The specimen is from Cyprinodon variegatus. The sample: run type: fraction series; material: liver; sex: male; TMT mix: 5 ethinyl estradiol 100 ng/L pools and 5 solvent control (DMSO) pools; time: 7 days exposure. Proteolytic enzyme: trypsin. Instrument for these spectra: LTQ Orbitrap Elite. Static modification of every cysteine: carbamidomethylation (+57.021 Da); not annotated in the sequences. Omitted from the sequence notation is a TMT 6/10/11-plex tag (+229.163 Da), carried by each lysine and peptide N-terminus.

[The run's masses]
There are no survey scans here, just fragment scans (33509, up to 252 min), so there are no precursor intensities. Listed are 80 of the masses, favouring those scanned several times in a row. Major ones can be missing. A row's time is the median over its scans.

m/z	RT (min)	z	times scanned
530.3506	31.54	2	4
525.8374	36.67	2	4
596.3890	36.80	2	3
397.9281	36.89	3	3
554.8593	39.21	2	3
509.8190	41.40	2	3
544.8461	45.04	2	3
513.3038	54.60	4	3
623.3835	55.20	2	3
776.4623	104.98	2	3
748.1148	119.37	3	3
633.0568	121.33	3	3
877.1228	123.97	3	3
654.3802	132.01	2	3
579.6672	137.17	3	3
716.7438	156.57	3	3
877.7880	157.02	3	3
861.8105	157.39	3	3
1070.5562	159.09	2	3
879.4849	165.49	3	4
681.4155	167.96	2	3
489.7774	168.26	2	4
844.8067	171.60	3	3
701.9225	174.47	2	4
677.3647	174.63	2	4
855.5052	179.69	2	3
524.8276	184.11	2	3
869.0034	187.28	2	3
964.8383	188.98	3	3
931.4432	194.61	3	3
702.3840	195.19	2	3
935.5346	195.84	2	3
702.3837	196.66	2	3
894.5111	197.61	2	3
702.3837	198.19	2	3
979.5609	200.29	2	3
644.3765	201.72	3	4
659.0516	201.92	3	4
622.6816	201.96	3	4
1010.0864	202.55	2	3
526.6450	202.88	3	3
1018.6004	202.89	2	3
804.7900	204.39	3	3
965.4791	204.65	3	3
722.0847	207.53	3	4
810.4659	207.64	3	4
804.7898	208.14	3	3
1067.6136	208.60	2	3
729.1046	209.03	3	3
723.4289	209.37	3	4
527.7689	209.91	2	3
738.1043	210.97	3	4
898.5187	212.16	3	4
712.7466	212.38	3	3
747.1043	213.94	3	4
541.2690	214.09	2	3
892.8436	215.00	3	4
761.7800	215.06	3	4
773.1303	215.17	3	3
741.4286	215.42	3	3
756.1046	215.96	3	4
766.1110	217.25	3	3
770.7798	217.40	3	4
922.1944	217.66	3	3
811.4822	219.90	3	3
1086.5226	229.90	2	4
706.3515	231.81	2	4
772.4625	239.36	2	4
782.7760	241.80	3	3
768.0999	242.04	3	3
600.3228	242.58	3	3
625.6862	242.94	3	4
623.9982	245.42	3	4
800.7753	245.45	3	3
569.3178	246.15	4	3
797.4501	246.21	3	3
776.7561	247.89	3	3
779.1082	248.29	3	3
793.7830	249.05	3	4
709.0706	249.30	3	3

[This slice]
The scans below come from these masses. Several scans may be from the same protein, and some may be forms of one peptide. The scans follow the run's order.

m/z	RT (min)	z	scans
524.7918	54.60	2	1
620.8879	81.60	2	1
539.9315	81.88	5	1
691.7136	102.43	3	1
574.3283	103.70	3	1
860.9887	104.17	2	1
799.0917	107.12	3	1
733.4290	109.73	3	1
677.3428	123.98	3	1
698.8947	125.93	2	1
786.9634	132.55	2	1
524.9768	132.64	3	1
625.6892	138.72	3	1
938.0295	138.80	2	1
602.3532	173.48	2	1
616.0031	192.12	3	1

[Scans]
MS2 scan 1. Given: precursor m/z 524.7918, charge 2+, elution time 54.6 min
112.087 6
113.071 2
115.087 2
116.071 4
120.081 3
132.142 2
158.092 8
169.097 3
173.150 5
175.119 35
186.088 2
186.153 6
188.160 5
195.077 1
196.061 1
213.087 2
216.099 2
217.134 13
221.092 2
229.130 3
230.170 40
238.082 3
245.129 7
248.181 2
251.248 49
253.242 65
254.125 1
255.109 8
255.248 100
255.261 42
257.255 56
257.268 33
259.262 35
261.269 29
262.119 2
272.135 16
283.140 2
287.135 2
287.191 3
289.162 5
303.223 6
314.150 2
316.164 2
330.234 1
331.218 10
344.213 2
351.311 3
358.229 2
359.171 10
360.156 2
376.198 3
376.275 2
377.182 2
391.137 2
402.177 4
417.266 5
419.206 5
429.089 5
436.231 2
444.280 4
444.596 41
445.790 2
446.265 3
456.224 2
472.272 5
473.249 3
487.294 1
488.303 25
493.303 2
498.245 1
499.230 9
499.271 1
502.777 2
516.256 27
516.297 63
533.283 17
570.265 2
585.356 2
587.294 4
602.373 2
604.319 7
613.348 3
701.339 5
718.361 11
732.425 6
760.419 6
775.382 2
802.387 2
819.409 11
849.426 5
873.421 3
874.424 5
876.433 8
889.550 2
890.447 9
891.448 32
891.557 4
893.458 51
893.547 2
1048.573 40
Explained peaks: 112.087 is R-17 immonium, 120.081 is F immonium, 158.092 is y1-17, 175.119 is y1, 230.170 is cleaved tag, 272.135 is y2-17, 283.140 is internal NAP, 289.162 is y2, 303.223 is a1, 316.164 is internal APF, 331.218 is b1, 359.171 is internal PFN, 417.266 is a2, 419.206 is y3-17, 436.231 is y3, 488.303 is a3, 499.271 is b3-17, 516.256 is y4-17, 516.297 is b3, 533.283 is y4, 585.356 is a4, 587.294 is y5-17, 604.319 is y5, 613.348 is b4, 701.339 is y6-17, 718.361 is y6, 732.425 is a5, 760.419 is b5, 1048.573 is precursor
Sequence: TNAPFNR (99%)
From: Ribosomal protein L18 (A0A3Q2CMU1)

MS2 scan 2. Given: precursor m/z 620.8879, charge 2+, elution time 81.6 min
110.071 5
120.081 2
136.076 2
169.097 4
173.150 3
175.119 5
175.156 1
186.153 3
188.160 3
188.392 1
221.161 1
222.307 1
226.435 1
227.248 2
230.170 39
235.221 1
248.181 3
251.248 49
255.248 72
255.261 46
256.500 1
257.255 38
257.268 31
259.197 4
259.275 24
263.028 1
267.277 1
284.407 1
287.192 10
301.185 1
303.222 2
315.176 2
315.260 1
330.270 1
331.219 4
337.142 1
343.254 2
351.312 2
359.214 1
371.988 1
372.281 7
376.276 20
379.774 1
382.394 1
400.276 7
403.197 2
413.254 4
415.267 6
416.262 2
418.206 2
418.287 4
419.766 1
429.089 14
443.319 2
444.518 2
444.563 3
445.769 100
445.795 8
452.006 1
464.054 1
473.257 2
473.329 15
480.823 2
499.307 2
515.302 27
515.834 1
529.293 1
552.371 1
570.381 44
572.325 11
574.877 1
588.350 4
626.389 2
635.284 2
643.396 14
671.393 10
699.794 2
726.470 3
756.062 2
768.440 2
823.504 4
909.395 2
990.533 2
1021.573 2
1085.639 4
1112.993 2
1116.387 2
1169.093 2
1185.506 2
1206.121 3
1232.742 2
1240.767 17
Explained peaks: 230.170 is cleaved tag, 259.197 is a1, 287.192 is b1, 372.281 is a2, 376.276 is y1, 400.276 is b2, 473.329 is y2, 515.302 is b3, 552.371 is y3-18, 570.381 is y3, 572.325 is b4, 643.396 is a5, 671.393 is b5, 726.470 is y5, 768.440 is b6, 1240.767 is precursor
Sequence: GIN(deam)GVPPK (99%)
From: Large ribosomal subunit protein uL30 (A0A3Q2CRE4)

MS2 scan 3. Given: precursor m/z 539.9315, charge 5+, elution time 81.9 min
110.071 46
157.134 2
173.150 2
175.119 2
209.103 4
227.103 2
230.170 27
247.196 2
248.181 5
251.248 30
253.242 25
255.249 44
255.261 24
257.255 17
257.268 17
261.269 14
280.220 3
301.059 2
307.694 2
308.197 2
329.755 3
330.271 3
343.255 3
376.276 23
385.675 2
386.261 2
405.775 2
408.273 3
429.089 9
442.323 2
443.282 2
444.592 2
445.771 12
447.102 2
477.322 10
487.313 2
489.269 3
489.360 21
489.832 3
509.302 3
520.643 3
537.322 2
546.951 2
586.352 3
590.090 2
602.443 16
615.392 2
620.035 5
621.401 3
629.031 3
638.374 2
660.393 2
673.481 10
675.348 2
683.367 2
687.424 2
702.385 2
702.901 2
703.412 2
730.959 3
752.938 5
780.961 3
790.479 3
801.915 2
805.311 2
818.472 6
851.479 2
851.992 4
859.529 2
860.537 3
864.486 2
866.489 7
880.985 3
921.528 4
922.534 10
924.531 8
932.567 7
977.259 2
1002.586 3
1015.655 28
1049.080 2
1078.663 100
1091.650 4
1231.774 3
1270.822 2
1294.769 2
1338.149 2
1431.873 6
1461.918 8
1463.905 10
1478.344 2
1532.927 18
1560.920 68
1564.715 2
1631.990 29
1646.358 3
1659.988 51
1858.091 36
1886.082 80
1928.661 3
Explained peaks: 110.071 is H immonium, 230.170 is cleaved tag, 376.276 is y1, 405.775 is y5^2+, 408.273 is b3^2+, 489.360 is y2, 509.302 is b5^2+, 586.352 is b10^3+, 602.443 is y3, 673.481 is y4, 780.961 is b8^2+, 1431.873 is b7, 1532.927 is a8, 1560.920 is b8, 1631.990 is a9, 1659.988 is b9, 1858.091 is a11, 1886.082 is b11
Sequence: KVESDGKEVPEHALLK (99%)
From: Heterogeneous nuclear ribonucleoprotein Ub (A0A3Q2CDJ7)

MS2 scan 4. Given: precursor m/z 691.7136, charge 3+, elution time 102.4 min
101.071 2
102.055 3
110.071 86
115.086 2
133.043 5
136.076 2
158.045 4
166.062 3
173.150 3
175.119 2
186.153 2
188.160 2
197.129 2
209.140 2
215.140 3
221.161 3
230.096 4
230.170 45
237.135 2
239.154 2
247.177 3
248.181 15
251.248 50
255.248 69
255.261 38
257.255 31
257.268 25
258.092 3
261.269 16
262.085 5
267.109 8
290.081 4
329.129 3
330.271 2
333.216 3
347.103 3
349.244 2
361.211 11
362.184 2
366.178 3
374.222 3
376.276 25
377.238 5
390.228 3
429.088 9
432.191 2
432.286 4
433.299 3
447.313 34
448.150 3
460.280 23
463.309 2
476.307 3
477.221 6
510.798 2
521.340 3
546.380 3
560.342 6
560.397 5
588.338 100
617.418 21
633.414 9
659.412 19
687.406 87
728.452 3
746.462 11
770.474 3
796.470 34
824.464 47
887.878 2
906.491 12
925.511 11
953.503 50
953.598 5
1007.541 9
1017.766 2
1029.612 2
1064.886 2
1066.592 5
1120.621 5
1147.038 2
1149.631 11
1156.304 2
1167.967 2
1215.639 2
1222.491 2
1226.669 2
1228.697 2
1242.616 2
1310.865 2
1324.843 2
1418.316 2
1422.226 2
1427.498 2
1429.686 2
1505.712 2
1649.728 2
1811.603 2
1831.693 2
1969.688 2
Explained peaks: 101.071 is Q immonium, 102.055 is E immonium, 110.071 is H immonium, 133.043 is C(cam) immonium, 197.129 is internal LT-18, 209.140 is internal VH-28, 215.140 is internal LT, 230.170 is cleaved tag, 237.135 is internal VH, 262.085 is internal TC, 267.109 is internal HE, 290.081 is internal CE, 333.216 is a1, 347.103 is internal CEG, 361.211 is b1, 366.178 is internal VHE, 376.276 is y1, 432.286 is a2, 447.313 is y2, 448.150 is internal TCEG, 460.280 is b2, 560.342 is a3, 560.397 is y3, 588.338 is b3, 617.418 is y4, 659.412 is a4, 687.406 is b4, 728.452 is y5-18, 746.462 is y5, 796.470 is a5, 824.464 is b5, 906.491 is y6, 925.511 is a6, 953.503 is b6, 1007.541 is y7, 1066.592 is b7, 1120.621 is y8, 1149.631 is b8-18
Sequence: MVQVHELTCEGIAK (99%)
From: Protein transport protein SEC23 (A0A3Q2GNZ3)

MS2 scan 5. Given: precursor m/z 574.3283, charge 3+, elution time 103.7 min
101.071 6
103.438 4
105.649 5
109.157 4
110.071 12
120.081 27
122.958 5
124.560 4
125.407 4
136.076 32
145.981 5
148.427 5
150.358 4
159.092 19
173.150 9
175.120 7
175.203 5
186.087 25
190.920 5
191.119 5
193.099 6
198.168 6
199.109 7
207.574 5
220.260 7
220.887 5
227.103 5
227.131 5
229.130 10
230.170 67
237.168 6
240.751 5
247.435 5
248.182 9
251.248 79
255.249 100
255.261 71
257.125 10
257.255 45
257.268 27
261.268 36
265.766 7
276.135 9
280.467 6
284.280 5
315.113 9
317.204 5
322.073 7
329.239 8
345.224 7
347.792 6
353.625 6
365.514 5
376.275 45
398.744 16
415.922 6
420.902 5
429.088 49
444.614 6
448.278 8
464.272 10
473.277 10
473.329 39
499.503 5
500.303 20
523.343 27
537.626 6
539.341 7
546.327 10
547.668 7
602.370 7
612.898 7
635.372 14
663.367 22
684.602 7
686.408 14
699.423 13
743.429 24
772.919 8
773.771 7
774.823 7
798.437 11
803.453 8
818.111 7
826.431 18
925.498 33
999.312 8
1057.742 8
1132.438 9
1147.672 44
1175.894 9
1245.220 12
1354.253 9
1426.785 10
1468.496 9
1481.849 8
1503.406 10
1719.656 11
Explained peaks: 136.076 is Y immonium, 230.170 is cleaved tag, 237.168 is y2^2+, 329.239 is b1, 376.275 is y1, 398.744 is y5^2+, 448.278 is y6^2+, 473.329 is y2, 500.303 is b3, 602.370 is y3, 635.372 is a4, 663.367 is b4, 699.423 is y4, 798.437 is a5, 826.431 is b5, 925.498 is b6
Sequence: VGNYYVPPEPK (99%)
From: Large ribosomal subunit protein uL30 (A0A3Q2CRE4)

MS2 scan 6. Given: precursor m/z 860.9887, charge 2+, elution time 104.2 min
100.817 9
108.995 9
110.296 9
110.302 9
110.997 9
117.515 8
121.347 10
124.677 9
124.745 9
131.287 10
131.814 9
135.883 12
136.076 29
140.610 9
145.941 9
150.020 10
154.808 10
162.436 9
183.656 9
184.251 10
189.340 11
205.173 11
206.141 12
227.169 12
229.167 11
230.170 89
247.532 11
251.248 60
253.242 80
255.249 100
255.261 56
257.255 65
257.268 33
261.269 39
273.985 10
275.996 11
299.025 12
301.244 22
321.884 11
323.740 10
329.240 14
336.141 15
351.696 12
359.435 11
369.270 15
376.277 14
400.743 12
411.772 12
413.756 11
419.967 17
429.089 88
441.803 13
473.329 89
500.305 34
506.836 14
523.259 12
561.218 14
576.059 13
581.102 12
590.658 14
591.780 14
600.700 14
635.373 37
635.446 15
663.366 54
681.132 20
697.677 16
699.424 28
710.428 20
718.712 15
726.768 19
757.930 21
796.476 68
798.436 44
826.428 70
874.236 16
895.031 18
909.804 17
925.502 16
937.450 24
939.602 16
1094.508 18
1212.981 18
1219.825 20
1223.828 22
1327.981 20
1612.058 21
The same neutral mass as scan 5, at another charge and at about the same time. Shared peaks include that scan's b1, b3, b4, b5, b6, y1, y2 and y4.
Explained peaks: 136.076 is Y immonium, 230.170 is cleaved tag, 301.244 is a1, 329.240 is b1, 376.277 is y1, 473.329 is y2, 500.305 is b3, 523.259 is internal YYVP, 635.373 is a4, 663.366 is b4, 699.424 is y4, 796.476 is y5, 798.436 is a5, 826.428 is b5, 925.502 is b6
Sequence: VGNYYVPPEPK (99%)
From: Large ribosomal subunit protein uL30 (A0A3Q2CRE4)

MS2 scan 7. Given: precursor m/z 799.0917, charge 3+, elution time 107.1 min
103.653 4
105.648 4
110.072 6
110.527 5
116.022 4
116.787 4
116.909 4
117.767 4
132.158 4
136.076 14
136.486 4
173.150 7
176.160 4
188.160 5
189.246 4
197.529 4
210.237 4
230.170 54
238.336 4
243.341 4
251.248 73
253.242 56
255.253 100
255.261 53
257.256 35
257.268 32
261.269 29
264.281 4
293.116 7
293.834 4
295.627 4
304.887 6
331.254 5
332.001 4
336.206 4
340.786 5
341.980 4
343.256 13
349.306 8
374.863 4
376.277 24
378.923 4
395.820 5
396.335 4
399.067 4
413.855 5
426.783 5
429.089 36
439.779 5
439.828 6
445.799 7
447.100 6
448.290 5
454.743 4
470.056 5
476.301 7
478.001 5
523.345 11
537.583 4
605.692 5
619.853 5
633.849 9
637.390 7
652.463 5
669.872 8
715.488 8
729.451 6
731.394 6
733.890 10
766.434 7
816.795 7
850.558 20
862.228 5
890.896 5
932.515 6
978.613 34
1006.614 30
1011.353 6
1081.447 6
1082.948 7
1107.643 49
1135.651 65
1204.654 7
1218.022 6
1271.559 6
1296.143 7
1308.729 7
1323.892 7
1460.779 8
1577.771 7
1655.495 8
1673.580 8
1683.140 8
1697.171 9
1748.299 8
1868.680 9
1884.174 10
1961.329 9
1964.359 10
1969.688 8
Explained peaks: 136.076 is Y immonium, 230.170 is cleaved tag, 376.277 is y1, 439.779 is b4^2+, 523.345 is y2, 633.849 is b7^2+, 637.390 is y3, 715.488 is b3, 733.890 is b9^2+, 766.434 is y4, 978.613 is a5, 1006.614 is b5, 1135.651 is b6
Sequence: KAGYQEMAEYENFK (99%)
From: Protein transport protein SEC23 (A0A3Q2GNZ3)

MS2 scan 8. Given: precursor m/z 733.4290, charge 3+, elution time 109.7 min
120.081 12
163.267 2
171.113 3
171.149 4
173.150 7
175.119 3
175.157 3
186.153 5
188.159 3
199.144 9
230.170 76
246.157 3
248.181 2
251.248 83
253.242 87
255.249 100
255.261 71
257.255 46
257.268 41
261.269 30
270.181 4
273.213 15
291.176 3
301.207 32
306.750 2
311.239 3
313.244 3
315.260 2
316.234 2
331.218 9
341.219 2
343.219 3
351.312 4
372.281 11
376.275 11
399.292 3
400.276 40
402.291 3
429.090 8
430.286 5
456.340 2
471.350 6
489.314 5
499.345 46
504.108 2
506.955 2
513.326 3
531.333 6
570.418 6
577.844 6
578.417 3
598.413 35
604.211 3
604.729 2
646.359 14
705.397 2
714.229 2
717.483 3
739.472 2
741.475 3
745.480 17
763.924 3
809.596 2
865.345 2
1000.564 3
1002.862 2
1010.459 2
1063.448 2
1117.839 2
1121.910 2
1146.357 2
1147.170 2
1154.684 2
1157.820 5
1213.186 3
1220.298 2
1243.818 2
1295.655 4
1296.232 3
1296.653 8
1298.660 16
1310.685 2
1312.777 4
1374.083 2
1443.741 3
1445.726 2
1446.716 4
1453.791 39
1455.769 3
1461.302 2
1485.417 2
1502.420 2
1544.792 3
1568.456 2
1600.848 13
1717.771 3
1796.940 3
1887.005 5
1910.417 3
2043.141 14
Explained peaks: 120.081 is F immonium, 230.170 is cleaved tag, 273.213 is a1, 301.207 is b1, 372.281 is a2, 376.275 is y1, 400.276 is b2, 471.350 is a3, 499.345 is b3, 513.326 is y4^2+, 570.418 is a4, 577.844 is y5^2+, 598.413 is b4, 717.483 is a5, 745.480 is b5, 1154.684 is y5, 1453.791 is y8, 1600.848 is y9
Sequence: AVVVFPSDEEYKK (99%)
From: Heterogeneous nuclear ribonucleoprotein Ub (A0A3Q2CDJ7)

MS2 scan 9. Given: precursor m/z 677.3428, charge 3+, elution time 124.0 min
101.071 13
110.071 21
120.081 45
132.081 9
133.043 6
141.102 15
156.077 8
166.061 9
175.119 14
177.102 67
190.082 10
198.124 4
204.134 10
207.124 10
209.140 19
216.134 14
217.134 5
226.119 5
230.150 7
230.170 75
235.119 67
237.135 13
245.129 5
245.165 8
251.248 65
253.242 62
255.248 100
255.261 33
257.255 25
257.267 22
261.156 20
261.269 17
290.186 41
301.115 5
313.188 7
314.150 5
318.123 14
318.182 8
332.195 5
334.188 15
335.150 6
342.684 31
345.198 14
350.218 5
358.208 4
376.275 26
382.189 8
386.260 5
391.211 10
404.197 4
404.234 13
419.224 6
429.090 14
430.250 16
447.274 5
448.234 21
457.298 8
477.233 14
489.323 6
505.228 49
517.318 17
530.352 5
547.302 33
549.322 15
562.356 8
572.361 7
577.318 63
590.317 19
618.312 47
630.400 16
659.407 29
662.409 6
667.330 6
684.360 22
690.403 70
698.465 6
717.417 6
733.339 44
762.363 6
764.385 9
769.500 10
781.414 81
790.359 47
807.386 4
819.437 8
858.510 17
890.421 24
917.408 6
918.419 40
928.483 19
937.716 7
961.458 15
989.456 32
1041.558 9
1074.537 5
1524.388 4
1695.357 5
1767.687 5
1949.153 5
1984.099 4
Explained peaks: 101.071 is Q immonium, 110.071 is H immonium, 120.081 is F immonium, 133.043 is C(cam) immonium, 175.119 is y1, 230.170 is cleaved tag, 301.115 is internal N(deam)GQ, 313.188 is internal QAL, 318.123 is y2-17, 332.195 is internal ALF, 334.188 is internal PHV, 335.150 is y2, 342.684 is y5^2+, 345.198 is b1, 350.218 is internal HVI, 382.189 is internal FPH, 391.211 is y6^2+, 447.274 is internal PHVI, 448.234 is y3, 477.233 is a2, 505.228 is b2, 547.302 is y4, 590.317 is a3, 618.312 is b3, 667.330 is y5-17, 684.360 is y5, 733.339 is b4, 762.363 is a5, 764.385 is y6-17, 781.414 is y6, 790.359 is b5, 890.421 is a6, 918.419 is b6, 928.483 is y7, 961.458 is a7, 989.456 is b7, 1041.558 is y8
Sequence: DCLN(deam)GQALFPHVICR (99%)
From: Heterogeneous nuclear ribonucleoprotein Ub (A0A3Q2CDJ7)

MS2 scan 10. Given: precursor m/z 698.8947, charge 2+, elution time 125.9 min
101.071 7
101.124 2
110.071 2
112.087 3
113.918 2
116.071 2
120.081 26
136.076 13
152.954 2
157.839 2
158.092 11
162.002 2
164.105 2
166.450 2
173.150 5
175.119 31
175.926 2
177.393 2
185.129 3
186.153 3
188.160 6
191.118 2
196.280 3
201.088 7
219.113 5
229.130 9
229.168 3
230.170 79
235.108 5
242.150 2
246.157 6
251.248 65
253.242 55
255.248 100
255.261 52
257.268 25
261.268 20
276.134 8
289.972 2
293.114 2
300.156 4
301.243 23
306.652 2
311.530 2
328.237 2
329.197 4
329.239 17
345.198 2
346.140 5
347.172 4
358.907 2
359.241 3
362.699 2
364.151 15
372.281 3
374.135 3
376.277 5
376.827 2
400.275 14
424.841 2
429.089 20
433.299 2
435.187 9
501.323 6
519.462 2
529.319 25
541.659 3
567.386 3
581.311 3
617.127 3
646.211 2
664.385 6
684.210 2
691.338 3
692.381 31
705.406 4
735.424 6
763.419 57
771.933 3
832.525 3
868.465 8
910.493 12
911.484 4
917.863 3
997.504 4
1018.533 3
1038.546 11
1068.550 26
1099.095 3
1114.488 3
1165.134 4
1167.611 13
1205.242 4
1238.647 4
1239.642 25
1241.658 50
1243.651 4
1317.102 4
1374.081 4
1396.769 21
Explained peaks: 101.071 is Q immonium, 112.087 is R-17 immonium, 120.081 is F immonium, 136.076 is Y immonium, 158.092 is y1-17, 175.119 is y1, 229.130 is y2-17, 230.170 is cleaved tag, 246.157 is y2, 301.243 is a1, 329.239 is b1, 346.140 is internal AEY-18, 347.172 is internal AFQ, 359.241 is y3, 364.151 is internal AEY, 372.281 is a2, 400.275 is b2, 435.187 is internal AEYA, 501.323 is a3, 529.319 is b3, 664.385 is a4, 692.381 is b4, 705.406 is y6, 735.424 is a5, 763.419 is b5, 868.465 is y7, 910.493 is b6, 997.504 is y8, 1038.546 is b7, 1068.550 is y9
Sequence: VAEYAFQLAR (99%)
From: Isocitrate dehydrogenase [NAD] subunit, mitochondrial (A0A3Q2DIU5)

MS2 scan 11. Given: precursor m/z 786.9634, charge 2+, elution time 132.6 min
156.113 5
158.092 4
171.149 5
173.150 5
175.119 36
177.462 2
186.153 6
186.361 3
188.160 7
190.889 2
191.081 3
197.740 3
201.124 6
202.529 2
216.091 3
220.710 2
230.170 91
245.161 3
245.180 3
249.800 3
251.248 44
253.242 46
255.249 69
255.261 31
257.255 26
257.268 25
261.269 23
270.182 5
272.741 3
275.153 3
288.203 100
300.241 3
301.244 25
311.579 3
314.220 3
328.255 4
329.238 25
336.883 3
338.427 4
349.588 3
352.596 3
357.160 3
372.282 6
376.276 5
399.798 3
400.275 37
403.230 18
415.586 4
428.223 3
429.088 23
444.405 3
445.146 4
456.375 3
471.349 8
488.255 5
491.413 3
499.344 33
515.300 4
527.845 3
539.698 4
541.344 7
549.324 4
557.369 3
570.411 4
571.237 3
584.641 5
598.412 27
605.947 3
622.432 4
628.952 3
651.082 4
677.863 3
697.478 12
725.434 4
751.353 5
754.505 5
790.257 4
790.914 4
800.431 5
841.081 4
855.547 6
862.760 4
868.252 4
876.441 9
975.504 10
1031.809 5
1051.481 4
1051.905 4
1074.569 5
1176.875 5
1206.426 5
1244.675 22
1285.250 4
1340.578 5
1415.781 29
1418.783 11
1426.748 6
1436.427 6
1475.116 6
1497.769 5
Explained peaks: 158.092 is y1-17, 175.119 is y1, 230.170 is cleaved tag, 270.182 is internal AVV, 288.203 is y2, 301.244 is a1, 329.238 is b1, 372.282 is a2, 400.275 is b2, 403.230 is y3, 471.349 is a3, 488.255 is y9^2+, 499.344 is b3, 598.412 is b4, 697.478 is b5, 754.505 is b6, 855.547 is b7, 876.441 is y8, 975.504 is y9, 1074.569 is y10, 1244.675 is y12
Sequence: VAVVVGTVTDDIR (99%)
From: Ribosomal protein L18 (A0A3Q2CMU1)

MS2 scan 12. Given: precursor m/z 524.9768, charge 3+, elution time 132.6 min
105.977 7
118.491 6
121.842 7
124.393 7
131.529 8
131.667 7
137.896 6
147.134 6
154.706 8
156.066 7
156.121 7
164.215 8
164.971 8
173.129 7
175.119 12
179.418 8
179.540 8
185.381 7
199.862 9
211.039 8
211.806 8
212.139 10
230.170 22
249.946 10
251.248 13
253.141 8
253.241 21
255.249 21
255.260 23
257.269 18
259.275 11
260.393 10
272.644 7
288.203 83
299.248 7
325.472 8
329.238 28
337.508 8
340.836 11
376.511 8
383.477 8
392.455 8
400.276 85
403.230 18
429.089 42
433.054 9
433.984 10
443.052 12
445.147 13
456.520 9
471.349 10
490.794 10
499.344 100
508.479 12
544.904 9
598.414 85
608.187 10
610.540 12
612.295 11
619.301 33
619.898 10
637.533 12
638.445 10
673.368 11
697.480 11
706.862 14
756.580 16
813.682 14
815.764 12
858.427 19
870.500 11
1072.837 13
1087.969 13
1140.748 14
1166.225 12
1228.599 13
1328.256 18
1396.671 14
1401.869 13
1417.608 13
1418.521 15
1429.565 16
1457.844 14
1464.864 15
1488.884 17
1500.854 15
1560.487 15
Same neutral mass as scan 11, at another charge and at about the same time. Shared peaks include that scan's b1, b2, b3, b4, b5, y1, y2 and y3.
Explained peaks: 175.119 is y1, 230.170 is cleaved tag, 288.203 is y2, 329.238 is b1, 400.276 is b2, 403.230 is y3, 471.349 is a3, 499.344 is b3, 598.414 is b4, 619.301 is y5, 697.480 is b5, 858.427 is y8-18
Sequence: VAVVVGTVTDDIR (99%)
From: Ribosomal protein L18 (A0A3Q2CMU1)

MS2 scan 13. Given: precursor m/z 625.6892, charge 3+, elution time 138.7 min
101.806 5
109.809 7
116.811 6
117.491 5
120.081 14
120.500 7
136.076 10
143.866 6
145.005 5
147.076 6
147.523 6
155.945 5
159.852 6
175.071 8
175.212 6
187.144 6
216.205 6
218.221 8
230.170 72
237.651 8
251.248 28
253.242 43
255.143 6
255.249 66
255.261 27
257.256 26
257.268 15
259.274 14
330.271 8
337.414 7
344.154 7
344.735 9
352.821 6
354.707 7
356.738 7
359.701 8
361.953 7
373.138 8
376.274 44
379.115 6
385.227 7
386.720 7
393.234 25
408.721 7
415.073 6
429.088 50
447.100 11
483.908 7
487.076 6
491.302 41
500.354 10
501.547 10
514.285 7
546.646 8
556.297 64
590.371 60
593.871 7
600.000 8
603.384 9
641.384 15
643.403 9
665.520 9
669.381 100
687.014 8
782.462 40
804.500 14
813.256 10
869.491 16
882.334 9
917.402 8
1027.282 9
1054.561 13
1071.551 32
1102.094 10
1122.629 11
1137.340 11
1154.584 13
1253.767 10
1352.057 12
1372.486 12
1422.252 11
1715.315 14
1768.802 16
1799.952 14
Explained peaks: 136.076 is Y immonium, 230.170 is cleaved tag, 376.274 is y1, 393.234 is b1, 491.302 is y2, 556.297 is b2, 590.371 is y3, 641.384 is a3, 669.381 is b3, 782.462 is b4, 804.500 is y5, 869.491 is b5, 1071.551 is b7, 1154.584 is b8-18
Sequence: YYILSSDTIVDK (99%)
From: Heterogeneous nuclear ribonucleoprotein Ub (A0A3Q2CDJ7)

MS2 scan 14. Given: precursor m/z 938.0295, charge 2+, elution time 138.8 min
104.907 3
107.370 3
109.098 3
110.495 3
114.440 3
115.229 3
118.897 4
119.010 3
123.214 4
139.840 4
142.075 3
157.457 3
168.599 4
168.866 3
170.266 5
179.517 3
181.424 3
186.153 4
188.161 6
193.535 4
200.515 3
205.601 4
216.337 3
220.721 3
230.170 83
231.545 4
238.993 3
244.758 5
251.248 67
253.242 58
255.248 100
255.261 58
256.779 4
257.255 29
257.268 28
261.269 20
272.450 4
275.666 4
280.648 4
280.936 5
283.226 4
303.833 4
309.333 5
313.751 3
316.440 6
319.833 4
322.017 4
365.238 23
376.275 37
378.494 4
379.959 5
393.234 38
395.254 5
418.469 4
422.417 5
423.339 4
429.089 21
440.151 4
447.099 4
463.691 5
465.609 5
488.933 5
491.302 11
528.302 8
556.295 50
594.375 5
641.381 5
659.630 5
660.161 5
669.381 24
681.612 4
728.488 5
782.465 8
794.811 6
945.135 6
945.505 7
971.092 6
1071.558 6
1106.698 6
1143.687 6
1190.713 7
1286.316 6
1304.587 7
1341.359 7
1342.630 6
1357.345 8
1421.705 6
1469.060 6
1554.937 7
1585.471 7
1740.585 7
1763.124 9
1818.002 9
Same neutral mass as scan 13, at another charge and at about the same time. The peaks in common include that scan's b1, b2, b3, b4, b7, y1 and y2.
Explained peaks: 230.170 is cleaved tag, 365.238 is a1, 376.275 is y1, 393.234 is b1, 491.302 is y2, 528.302 is a2, 556.295 is b2, 641.381 is a3, 669.381 is b3, 782.465 is b4, 1071.558 is b7
Sequence: YYILSSDTIVDK (99%)
From: Heterogeneous nuclear ribonucleoprotein Ub (A0A3Q2CDJ7)

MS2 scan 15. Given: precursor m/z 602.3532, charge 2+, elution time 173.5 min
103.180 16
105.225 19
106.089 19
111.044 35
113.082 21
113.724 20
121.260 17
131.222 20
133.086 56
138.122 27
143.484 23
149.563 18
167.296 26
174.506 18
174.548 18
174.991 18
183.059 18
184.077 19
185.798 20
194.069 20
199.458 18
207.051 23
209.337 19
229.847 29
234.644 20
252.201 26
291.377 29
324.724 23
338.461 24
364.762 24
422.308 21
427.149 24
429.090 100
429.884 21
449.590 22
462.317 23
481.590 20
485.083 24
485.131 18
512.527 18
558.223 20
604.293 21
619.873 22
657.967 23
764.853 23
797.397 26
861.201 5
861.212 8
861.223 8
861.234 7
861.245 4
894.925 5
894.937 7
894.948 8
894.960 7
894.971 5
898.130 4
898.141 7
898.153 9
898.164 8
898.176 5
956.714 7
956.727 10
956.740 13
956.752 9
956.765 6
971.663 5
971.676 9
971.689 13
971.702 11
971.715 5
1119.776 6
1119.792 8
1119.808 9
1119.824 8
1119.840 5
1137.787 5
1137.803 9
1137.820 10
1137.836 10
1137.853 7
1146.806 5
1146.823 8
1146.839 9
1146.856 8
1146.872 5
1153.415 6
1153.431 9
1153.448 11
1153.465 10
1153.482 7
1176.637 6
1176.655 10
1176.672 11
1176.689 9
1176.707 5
Explained peaks: -
Sequence: unidentified

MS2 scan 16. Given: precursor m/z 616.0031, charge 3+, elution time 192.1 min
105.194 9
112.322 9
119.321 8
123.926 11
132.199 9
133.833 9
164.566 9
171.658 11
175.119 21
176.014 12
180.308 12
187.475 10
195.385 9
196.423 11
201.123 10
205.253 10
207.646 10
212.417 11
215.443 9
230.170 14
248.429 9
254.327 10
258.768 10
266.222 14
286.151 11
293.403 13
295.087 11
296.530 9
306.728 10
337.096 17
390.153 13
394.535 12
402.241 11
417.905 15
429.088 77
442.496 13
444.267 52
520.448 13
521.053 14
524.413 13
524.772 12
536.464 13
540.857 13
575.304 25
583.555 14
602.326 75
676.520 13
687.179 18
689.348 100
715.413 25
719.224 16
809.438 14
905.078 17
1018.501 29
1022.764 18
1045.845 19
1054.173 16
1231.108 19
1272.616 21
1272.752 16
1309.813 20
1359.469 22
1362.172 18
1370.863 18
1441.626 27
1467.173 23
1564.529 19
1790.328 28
Explained peaks: 175.119 is y1, 230.170 is cleaved tag, 286.151 is y2-17, 444.267 is b2, 575.304 is b3, 602.326 is y5, 689.348 is b4, 715.413 is y6, 1018.501 is b7
Sequence: VDMNLTDLLGELQR (99%)
From: Protein transport protein SEC23 (A0A3Q2GNZ3)

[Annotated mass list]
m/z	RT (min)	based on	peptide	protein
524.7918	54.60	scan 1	TNAPFNR	Ribosomal protein L18 (A0A3Q2CMU1)
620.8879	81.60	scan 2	GIN(deam)GVPPK	Large ribosomal subunit protein uL30 (A0A3Q2CRE4)
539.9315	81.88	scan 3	KVESDGKEVPEHALLK	Heterogeneous nuclear ribonucleoprotein Ub (A0A3Q2CDJ7)
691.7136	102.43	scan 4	MVQVHELTCEGIAK	Protein transport protein SEC23 (A0A3Q2GNZ3)
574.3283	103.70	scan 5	VGNYYVPPEPK	Large ribosomal subunit protein uL30 (A0A3Q2CRE4)
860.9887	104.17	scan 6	VGNYYVPPEPK	Large ribosomal subunit protein uL30 (A0A3Q2CRE4)
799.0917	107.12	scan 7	KAGYQEMAEYENFK	Protein transport protein SEC23 (A0A3Q2GNZ3)
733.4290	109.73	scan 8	AVVVFPSDEEYKK	Heterogeneous nuclear ribonucleoprotein Ub (A0A3Q2CDJ7)
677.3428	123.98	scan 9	DCLN(deam)GQALFPHVICR	Heterogeneous nuclear ribonucleoprotein Ub (A0A3Q2CDJ7)
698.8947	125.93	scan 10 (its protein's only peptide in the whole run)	VAEYAFQLAR	Isocitrate dehydrogenase [NAD] subunit, mitochondrial (A0A3Q2DIU5) (rests on one peptide)
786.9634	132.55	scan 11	VAVVVGTVTDDIR	Ribosomal protein L18 (A0A3Q2CMU1)
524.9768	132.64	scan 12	VAVVVGTVTDDIR	Ribosomal protein L18 (A0A3Q2CMU1)
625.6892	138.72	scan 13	YYILSSDTIVDK	Heterogeneous nuclear ribonucleoprotein Ub (A0A3Q2CDJ7)
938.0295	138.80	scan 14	YYILSSDTIVDK	Heterogeneous nuclear ribonucleoprotein Ub (A0A3Q2CDJ7)
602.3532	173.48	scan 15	no label	-
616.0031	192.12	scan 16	VDMNLTDLLGELQR	Protein transport protein SEC23 (A0A3Q2GNZ3)

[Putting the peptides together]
- Scans 1, 11 and 12: 2 peptides of Ribosomal protein L18 (A0A3Q2CMU1). These scans cover residues 40-46 and 80-92 of its 189 residues.
- Scans 2, 5 and 6: 2 peptides of Large ribosomal subunit protein uL30 (A0A3Q2CRE4). These scans cover residues 75-85 and 94-101 of its 245 residues.
- Scans 3, 8, 9, 13 and 14: 4 peptides of Heterogeneous nuclear ribonucleoprotein Ub (A0A3Q2CDJ7). These scans cover residues 334-348, 422-433, 500-512 and 517-532 of its 747 residues.
- Scans 4, 7 and 16: 3 peptides of Protein transport protein SEC23 (A0A3Q2GNZ3). These scans cover residues 172-185, 237-250 and 670-683 of its 766 residues.